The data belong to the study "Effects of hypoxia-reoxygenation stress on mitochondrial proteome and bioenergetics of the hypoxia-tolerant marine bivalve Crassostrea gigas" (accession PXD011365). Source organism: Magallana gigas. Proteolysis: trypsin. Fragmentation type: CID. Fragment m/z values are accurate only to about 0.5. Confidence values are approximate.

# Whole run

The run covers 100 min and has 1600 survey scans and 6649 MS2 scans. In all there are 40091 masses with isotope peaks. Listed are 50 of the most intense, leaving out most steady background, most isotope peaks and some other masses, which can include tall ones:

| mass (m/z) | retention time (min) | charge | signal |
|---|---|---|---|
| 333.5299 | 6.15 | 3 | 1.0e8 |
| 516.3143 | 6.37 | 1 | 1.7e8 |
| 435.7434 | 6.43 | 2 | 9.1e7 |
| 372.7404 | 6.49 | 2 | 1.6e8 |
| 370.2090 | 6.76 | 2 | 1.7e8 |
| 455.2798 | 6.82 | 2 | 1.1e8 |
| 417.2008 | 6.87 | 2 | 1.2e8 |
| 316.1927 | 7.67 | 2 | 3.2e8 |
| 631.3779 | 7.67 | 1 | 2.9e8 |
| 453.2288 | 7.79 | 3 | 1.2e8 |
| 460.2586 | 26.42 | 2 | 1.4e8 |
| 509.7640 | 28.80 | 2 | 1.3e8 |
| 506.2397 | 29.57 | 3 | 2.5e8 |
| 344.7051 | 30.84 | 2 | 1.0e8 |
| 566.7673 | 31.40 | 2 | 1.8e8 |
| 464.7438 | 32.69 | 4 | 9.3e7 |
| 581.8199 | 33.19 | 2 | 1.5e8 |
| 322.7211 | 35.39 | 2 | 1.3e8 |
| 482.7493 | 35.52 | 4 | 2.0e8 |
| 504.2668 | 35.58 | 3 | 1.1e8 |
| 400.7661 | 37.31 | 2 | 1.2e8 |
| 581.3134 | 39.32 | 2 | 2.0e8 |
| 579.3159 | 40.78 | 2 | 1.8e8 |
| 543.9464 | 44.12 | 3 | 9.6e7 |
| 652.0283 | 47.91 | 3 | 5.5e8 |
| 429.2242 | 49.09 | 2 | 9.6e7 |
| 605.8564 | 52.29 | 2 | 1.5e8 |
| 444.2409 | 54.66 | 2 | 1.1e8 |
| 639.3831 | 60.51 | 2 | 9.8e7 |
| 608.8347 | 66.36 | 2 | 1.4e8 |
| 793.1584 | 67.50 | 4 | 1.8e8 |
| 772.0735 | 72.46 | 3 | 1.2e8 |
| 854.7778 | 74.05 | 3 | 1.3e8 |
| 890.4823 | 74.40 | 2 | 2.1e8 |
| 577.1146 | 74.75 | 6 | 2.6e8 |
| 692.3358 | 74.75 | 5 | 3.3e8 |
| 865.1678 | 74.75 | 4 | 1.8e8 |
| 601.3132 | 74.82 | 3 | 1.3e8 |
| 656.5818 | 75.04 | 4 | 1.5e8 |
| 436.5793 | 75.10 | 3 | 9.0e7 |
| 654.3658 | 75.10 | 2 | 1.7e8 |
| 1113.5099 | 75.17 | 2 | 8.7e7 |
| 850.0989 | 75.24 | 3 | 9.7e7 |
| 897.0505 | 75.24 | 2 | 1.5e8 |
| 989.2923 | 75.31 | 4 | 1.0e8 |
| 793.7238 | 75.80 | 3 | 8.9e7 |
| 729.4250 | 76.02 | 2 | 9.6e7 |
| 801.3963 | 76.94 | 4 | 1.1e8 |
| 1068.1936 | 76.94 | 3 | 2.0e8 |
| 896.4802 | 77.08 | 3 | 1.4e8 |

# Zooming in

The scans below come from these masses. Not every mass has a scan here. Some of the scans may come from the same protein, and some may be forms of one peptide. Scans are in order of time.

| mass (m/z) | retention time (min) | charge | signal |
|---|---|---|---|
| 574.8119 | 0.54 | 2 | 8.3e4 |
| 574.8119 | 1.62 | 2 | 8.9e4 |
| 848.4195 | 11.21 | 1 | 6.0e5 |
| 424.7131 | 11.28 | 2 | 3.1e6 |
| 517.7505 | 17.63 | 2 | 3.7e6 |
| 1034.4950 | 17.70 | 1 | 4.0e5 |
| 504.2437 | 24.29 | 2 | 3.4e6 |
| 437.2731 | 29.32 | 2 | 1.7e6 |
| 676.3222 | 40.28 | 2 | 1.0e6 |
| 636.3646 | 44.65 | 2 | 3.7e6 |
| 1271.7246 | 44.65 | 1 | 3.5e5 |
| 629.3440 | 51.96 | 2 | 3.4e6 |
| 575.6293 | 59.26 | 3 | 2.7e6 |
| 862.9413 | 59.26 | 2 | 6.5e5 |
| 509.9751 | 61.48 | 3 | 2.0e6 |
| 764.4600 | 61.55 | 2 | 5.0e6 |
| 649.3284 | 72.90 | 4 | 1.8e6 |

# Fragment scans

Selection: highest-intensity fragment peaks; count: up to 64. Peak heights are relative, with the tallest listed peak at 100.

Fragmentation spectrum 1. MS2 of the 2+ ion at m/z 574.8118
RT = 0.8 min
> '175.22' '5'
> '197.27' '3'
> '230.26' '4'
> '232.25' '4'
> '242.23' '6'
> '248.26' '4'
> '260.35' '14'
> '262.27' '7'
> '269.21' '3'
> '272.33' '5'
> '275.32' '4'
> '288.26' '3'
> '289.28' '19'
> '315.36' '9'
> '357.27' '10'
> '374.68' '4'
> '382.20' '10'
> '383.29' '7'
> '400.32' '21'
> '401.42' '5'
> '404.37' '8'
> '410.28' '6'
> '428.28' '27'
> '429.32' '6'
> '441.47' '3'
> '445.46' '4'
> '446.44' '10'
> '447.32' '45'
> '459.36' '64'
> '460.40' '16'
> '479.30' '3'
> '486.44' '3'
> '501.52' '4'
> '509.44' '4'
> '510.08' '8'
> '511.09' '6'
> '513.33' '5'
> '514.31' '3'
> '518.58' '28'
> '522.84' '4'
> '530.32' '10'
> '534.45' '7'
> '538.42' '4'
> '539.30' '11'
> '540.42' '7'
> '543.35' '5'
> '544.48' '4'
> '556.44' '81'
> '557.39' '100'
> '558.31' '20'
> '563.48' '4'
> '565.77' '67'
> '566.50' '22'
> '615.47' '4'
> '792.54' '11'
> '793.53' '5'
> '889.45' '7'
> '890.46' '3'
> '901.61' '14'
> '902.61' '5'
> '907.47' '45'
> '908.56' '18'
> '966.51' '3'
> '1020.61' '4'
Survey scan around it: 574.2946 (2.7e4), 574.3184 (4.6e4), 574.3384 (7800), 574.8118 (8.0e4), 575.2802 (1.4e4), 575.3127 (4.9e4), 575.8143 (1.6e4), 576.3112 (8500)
Fragment matches: 230.26 [y2-H2O], 242.23 [b2], 248.26 [y2], 357.27 [b3], 486.44 [b4], 518.58 [y9^2+], 534.45 [y5], 565.77 [prec-H2O^2+], 615.47 [b5], 792.54 [y7], 793.53 [y7 iso1], 889.45 [y8-H2O], 901.61 [b8], 902.61 [b8 iso1], 907.47 [y8], 908.56 [y8 iso1]
Rank 1: IKDEETGKTK
Confidence in the match: very strong, 99%
Next best: -

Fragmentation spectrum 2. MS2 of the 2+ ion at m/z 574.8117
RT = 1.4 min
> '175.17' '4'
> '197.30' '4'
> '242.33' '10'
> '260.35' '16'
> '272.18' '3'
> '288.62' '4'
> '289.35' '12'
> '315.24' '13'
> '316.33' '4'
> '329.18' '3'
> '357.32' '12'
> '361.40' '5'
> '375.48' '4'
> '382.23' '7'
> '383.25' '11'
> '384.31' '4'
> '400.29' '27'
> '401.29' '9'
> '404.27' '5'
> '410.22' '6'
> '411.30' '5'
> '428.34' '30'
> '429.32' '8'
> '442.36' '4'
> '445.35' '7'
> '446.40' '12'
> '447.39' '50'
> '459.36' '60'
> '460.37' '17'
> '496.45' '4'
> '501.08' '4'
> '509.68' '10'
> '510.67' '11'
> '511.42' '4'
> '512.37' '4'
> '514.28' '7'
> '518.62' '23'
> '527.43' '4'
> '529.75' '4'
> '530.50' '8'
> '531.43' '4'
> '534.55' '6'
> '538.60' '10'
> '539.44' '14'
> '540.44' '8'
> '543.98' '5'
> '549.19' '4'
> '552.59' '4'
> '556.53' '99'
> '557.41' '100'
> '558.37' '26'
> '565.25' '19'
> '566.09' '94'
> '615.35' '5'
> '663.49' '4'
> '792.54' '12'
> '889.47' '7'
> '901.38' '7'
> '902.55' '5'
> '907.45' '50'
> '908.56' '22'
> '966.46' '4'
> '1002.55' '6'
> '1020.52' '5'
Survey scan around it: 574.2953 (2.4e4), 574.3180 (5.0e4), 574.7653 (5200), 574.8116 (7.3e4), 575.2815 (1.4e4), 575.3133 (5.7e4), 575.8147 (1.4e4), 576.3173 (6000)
The same precursor as scan 1. The peaks in common include scan 1's b2, b3, b5, b8, y5, y7, y8 and y9^2+.
Fragment matches: 242.33 [b2], 329.18 [a3], 357.32 [b3], 518.62 [y9^2+], 534.55 [y5], 566.09 [prec-H2O^2+], 615.35 [b5], 663.49 [y6], 792.54 [y7], 889.47 [y8-H2O], 901.38 [b8], 902.55 [b8 iso1], 907.45 [y8], 908.56 [y8 iso1], 1002.55 [b9]
Rank 1: IKDEETGKTK
Confidence in the match: very strong, 99%
Next best: -

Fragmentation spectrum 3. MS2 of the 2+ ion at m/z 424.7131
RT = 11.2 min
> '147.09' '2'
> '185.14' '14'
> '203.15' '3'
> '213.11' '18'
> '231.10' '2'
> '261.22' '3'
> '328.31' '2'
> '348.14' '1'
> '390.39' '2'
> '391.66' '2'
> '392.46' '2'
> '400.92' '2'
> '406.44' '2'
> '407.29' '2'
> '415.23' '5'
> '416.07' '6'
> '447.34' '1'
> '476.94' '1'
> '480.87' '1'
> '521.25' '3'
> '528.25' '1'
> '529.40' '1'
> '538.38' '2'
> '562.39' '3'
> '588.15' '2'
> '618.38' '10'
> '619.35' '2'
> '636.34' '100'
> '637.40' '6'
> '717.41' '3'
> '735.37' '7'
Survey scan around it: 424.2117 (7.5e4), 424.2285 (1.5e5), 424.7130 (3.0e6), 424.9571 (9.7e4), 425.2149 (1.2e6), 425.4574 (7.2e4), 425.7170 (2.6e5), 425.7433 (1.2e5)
Fragment matches: 185.14 [a2], 213.11 [b2], 261.22 [y2], 521.25 [y4], 588.15 [b5], 618.38 [y5-H2O], 636.34 [y5], 637.40 [y5 iso1], 717.41 [y6-H2O], 735.37 [y6]
Rank 1: IVDMENK
Confidence in the match: very strong, 99%
Next best: -

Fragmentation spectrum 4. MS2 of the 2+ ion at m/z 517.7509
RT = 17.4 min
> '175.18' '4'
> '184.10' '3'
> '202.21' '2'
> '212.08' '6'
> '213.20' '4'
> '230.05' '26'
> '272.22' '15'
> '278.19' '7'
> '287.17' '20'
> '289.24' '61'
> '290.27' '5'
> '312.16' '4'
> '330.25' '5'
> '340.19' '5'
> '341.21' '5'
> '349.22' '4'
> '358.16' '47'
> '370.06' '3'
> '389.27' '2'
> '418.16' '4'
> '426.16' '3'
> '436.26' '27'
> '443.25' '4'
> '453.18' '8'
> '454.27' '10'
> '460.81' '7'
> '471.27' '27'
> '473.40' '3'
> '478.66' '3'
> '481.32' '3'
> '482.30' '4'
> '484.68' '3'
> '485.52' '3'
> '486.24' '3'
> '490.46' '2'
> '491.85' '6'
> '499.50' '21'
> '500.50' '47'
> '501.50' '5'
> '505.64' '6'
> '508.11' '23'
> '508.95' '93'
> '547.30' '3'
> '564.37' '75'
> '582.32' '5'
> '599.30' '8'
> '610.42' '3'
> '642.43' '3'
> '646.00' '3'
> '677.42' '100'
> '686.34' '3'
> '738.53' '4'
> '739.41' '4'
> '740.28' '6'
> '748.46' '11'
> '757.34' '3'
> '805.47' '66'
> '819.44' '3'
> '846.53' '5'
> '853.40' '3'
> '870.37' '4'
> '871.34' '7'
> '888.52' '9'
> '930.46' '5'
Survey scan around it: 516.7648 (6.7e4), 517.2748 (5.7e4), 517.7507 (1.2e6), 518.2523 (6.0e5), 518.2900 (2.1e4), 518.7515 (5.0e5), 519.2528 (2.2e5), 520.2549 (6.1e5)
Fragment matches: 202.21 [a2], 212.08 [b2-H2O], 230.05 [b2], 278.19 [y2], 287.17 [b3], 340.19 [b4-H2O], 341.21 [b4-NH3], 349.22 [y3], 358.16 [b4], 436.26 [y4], 443.25 [a5], 453.18 [b5-H2O], 454.27 [b5-NH3], 460.81 [y9^2+], 471.27 [b5], 508.95 [prec-H2O^2+], 547.30 [y5-NH3], 564.37 [y5], 582.32 [b6-NH3], 599.30 [b6], 677.42 [y6], 686.34 [b7], 740.28 [b8-NH3], 748.46 [y7], 757.34 [b8], 805.47 [y8], 870.37 [b9-H2O], 871.34 [b9-NH3], 888.52 [b9]
Rank 1: NDGAIQSAMK
Confidence in the match: very strong, 99%
Next best: -

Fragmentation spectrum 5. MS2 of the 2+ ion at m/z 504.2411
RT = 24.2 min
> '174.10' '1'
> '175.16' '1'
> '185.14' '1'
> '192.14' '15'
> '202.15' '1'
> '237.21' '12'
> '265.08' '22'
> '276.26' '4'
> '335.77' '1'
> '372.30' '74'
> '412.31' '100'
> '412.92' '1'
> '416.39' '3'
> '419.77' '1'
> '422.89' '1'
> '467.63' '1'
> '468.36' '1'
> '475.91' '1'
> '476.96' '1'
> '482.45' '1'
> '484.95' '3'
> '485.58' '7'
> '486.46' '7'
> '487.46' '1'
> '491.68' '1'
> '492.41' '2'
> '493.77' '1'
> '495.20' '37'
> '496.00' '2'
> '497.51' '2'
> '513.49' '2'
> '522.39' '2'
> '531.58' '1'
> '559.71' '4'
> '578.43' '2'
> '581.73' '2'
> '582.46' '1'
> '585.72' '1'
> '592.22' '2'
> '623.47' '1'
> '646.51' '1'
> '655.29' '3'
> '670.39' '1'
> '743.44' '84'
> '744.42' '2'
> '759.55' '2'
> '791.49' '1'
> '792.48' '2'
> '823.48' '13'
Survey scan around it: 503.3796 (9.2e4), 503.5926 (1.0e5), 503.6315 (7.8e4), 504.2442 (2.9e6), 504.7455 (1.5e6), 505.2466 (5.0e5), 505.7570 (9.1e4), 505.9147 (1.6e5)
Fragment matches: 237.21 [a2], 265.08 [b2], 372.30 [y6^2+], 416.39 [y3], 495.20 [prec-H2O^2+], 743.44 [y6], 744.42 [y6 iso1]
Rank 1: YTPDDQLR
Confidence in the match: strong, 90%
Next best: -

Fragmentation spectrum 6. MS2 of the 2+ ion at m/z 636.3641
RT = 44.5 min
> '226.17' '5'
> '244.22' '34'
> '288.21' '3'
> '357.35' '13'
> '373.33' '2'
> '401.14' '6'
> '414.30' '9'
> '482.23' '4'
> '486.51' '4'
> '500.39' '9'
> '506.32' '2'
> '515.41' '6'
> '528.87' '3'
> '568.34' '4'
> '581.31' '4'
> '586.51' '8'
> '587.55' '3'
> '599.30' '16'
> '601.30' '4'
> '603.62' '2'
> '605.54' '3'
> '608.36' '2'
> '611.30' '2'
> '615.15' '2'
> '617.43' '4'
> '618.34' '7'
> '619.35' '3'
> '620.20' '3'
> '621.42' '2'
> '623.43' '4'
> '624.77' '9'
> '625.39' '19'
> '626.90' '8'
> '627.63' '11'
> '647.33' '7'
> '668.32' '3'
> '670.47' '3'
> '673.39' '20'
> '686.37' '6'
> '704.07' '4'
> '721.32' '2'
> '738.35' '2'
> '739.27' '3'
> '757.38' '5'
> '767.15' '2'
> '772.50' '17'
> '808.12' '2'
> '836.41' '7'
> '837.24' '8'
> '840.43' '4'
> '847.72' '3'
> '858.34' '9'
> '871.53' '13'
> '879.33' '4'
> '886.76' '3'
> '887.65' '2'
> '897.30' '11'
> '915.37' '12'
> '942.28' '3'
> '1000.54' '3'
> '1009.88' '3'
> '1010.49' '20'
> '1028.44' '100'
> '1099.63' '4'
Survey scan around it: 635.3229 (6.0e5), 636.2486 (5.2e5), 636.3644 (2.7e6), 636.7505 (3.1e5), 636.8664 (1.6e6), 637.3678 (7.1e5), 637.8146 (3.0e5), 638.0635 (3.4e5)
Fragment matches: 226.17 [y2-H2O], 244.22 [y2], 288.21 [b3], 357.35 [y3], 373.33 [a4], 401.14 [b4], 414.30 [y4], 482.23 [b5-H2O], 500.39 [b5], 515.41 [y5], 568.34 [y6-H2O], 581.31 [b6-H2O], 599.30 [b6], 627.63 [prec-H2O^2+], 668.32 [b7-H2O], 673.39 [y7], 686.37 [b7], 739.27 [b8-H2O], 757.38 [b8], 772.50 [y8], 840.43 [b9-H2O], 858.34 [b9], 871.53 [y9], 897.30 [b10-H2O], 915.37 [b10], 1010.49 [b11-H2O], 1028.44 [b11], 1099.63 [y11]
Rank 1: TADIVVSATGIPK
Confidence in the match: very strong, 99%
Next best: -

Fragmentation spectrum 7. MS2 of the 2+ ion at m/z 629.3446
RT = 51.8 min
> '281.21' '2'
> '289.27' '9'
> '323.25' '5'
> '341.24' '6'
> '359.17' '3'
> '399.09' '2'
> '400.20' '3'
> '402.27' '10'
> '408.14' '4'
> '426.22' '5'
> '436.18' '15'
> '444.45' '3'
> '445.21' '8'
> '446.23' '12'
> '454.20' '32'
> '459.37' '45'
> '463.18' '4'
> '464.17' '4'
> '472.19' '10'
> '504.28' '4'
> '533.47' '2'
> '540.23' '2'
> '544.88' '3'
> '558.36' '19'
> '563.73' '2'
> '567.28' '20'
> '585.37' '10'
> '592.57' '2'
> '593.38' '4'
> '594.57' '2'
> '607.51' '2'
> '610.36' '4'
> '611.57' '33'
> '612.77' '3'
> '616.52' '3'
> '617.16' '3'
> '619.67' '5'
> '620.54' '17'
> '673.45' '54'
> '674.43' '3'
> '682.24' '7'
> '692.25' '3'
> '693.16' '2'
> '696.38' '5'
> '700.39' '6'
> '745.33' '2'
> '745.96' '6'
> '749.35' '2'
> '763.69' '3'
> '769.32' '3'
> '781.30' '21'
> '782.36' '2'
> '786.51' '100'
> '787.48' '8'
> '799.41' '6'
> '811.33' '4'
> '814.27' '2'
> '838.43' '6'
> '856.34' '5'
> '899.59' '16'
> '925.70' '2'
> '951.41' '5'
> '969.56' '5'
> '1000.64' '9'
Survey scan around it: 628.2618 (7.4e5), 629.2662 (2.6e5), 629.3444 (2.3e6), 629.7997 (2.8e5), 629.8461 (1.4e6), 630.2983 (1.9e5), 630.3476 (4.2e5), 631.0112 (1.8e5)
Fragment matches: 289.27 [y2], 341.24 [b4-H2O], 359.17 [b4], 402.27 [y3], 454.20 [b5-H2O], 459.37 [y4], 472.19 [b5], 558.36 [y5], 567.28 [b6-H2O], 585.37 [b6], 620.54 [prec-H2O^2+], 673.45 [y6], 674.43 [y6 iso1], 700.39 [b7], 786.51 [y7], 787.48 [y7 iso1], 799.41 [b8], 838.43 [b9-H2O], 899.59 [y8], 969.56 [b10], 1000.64 [y9]
Rank 1: EGATIIDVGINR
Confidence in the match: very strong, 99%
Next best: -

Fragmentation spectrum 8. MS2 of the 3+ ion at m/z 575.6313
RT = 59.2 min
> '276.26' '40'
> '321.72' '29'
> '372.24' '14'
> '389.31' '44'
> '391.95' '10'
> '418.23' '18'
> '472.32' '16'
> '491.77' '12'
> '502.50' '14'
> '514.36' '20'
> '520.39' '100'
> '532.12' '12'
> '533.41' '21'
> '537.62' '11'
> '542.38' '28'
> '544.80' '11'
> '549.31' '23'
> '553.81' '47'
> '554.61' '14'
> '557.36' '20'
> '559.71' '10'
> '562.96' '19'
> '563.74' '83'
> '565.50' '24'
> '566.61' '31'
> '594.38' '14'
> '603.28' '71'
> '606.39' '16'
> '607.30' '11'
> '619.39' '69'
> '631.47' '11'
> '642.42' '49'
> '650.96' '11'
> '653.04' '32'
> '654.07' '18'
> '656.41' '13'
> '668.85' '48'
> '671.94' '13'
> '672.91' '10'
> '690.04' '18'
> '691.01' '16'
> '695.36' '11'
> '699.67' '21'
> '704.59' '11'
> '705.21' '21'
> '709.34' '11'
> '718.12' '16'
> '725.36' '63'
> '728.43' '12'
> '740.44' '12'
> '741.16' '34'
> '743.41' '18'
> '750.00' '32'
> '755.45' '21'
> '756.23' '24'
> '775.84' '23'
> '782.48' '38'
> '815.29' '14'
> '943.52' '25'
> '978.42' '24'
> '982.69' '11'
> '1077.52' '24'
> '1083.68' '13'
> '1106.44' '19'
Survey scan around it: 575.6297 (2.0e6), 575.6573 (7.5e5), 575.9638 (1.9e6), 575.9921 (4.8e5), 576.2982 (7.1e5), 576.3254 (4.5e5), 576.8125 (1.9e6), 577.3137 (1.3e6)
Fragment matches: 276.26 [y2], 372.24 [y3-NH3], 389.31 [y3], 391.95 [y6^2+], 472.32 [b9^2+], 520.39 [y4], 544.80 [b10-H2O^2+], 553.81 [b10^2+], 563.74 [y10^2+], 594.38 [b11-H2O^2+], 603.28 [b11^2+], 619.39 [y5], 668.85 [b12^2+], 725.36 [b13^2+], 775.84 [b14^2+], 782.48 [y6], 943.52 [b9]
Rank 1: KPEIMSDAAYVMLTR
Confidence in the match: very strong, 99%
Next best: -

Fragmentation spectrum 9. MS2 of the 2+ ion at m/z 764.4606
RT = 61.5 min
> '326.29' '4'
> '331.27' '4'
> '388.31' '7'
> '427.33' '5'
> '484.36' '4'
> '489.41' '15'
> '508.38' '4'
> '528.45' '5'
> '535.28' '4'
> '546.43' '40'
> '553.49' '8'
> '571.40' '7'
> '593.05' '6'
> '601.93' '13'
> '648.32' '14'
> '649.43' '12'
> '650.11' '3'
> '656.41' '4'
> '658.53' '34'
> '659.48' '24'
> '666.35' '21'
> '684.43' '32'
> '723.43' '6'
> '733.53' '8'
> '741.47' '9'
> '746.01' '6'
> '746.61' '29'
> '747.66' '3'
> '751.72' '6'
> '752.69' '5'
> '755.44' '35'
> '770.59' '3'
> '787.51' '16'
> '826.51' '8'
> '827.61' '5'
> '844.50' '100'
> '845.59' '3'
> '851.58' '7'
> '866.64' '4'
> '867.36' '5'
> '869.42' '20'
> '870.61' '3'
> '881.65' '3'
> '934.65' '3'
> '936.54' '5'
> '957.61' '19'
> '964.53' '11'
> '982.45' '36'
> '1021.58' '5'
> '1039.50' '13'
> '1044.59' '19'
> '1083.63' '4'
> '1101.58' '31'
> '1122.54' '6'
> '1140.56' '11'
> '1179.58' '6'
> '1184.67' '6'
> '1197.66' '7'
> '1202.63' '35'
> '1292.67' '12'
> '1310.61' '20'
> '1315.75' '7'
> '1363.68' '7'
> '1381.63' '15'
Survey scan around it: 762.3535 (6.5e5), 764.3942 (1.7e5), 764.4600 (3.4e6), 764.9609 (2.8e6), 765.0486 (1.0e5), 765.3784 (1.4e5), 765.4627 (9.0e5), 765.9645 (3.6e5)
Fragment matches: 326.29 [b3], 331.27 [y3], 388.31 [y4], 427.33 [b4], 484.36 [b5], 489.41 [y5], 546.43 [y6], 553.49 [b6-H2O], 571.40 [b6], 601.93 [y13^2+], 656.41 [a7], 658.53 [y14^2+], 666.35 [b7-H2O], 684.43 [b7], 723.43 [b8-H2O], 741.47 [b8], 755.44 [prec-H2O^2+], 787.51 [y8], 826.51 [y9-H2O], 827.61 [y9-H2O iso1], 844.50 [y9], 845.59 [y9 iso1], 851.58 [b9-H2O], 869.42 [b9], 870.61 [b9 iso1], 957.61 [y10], 964.53 [b10-H2O], 982.45 [b10], 1021.58 [b11-H2O], 1039.50 [b11], 1044.59 [y11], 1083.63 [y12-H2O], 1101.58 [y12], 1122.54 [b12-H2O], 1140.56 [b12], 1179.58 [b13-H2O], 1184.67 [y13-H2O], 1197.66 [b13], 1202.63 [y13], 1292.67 [b14-H2O], 1310.61 [b14], 1315.75 [y14], 1363.68 [b15-H2O], 1381.63 [b15]
Rank 1: VLITGSLGQLGTGLAK
Confidence in the match: very strong, 99%
Next best: -

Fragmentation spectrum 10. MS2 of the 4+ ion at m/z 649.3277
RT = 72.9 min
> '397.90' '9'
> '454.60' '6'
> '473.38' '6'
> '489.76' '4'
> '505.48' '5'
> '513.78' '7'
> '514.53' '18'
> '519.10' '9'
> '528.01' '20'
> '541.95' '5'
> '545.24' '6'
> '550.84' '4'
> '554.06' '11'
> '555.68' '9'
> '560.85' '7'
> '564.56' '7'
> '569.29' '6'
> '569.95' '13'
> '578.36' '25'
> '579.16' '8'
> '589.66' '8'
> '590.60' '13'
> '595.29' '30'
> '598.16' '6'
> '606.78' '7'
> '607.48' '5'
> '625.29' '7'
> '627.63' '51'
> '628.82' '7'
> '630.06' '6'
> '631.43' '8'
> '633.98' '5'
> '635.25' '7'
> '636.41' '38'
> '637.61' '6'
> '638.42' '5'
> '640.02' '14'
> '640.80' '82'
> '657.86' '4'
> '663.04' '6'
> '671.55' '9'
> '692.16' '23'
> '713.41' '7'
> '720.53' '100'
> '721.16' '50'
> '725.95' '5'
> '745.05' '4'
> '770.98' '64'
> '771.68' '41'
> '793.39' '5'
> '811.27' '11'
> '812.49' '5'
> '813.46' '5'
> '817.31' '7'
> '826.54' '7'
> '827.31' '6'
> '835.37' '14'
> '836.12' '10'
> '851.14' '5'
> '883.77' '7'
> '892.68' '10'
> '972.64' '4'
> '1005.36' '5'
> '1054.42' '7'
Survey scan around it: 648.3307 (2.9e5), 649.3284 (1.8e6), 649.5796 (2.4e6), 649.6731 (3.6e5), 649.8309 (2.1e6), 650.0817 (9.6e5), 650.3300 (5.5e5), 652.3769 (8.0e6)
Fragment matches: 397.90 [y7^2+], 473.38 [y4], 514.53 [y14^3+], 528.01 [b8^2+], 554.06 [y10^2+], 578.36 [b9^2+], 595.29 [y16^3+], 625.29 [b5], 627.63 [y11^2+], 671.55 [b11^2+], 692.16 [y12^2+], 720.53 [y13^2+], 770.98 [y14^2+], 811.27 [b6], 835.37 [y15^2+ or b14-H2O^2+], 892.68 [y16^2+], 1054.42 [b8]
Rank 1: LSHTWWNETGEFQALHALNALR
Confidence in the match: very strong, 99%
Next best: -

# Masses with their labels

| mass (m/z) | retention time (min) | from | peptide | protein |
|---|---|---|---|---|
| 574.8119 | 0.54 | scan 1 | IKDEETGKTK | methenyltetrahydrofolate cyclohydrolase (A0A8W8IQG9) |
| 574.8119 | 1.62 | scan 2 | IKDEETGKTK | methenyltetrahydrofolate cyclohydrolase (A0A8W8IQG9) |
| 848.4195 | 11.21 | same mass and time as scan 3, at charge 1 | IVDMENK | a variant or close relative of Ig-like domain-containing protein (A0A8W8MCK3) |
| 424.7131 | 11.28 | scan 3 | IVDMENK | a variant or close relative of Ig-like domain-containing protein (A0A8W8MCK3) |
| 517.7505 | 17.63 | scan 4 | NDGAIQSAMK | Hydroxysteroid dehydrogenase-like protein 2 (K1QC27) |
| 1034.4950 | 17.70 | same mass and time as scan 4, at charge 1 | NDGAIQSAMK | Hydroxysteroid dehydrogenase-like protein 2 (K1QC27) |
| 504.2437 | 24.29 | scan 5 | YTPDDQLR | methenyltetrahydrofolate cyclohydrolase (A0A8W8IQG9) |
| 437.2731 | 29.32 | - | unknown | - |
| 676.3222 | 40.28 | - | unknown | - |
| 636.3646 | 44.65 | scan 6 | TADIVVSATGIPK | methenyltetrahydrofolate cyclohydrolase (A0A8W8IQG9) |
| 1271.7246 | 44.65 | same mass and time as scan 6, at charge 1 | TADIVVSATGIPK | methenyltetrahydrofolate cyclohydrolase (A0A8W8IQG9) |
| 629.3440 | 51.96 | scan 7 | EGATIIDVGINR | methenyltetrahydrofolate cyclohydrolase (A0A8W8IQG9) |
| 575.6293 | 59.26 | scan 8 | KPEIMSDAAYVMLTR | Hydroxysteroid dehydrogenase-like protein 2 (K1QC27) |
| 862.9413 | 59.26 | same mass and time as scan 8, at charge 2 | KPEIMSDAAYVMLTR | Hydroxysteroid dehydrogenase-like protein 2 (K1QC27) |
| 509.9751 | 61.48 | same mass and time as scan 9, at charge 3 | VLITGSLGQLGTGLAK | L-threonine 3-dehydrogenase, mitochondrial (A0A8W8JMM3) |
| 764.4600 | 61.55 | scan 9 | VLITGSLGQLGTGLAK | L-threonine 3-dehydrogenase, mitochondrial (A0A8W8JMM3) |
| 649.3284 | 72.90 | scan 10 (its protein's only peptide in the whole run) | LSHTWWNETGEFQALHALNALR | Ubiquinone biosynthesis O-methyltransferase, mitochondrial (A0A8W8JA11) (rests on one peptide) |

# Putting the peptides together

- Scans 1, 2, 5, 6 and 7: 4 peptides of methenyltetrahydrofolate cyclohydrolase (A0A8W8IQG9, Magallana gigas). These scans cover residues 229-236, 241-253 and 262-283 of its 341 residues.
- Scans 4 and 8: 2 peptides of Hydroxysteroid dehydrogenase-like protein 2 (CGI_10023479, K1QC27, Magallana gigas). These scans cover residues 90-99 and 235-249 of its 431 residues.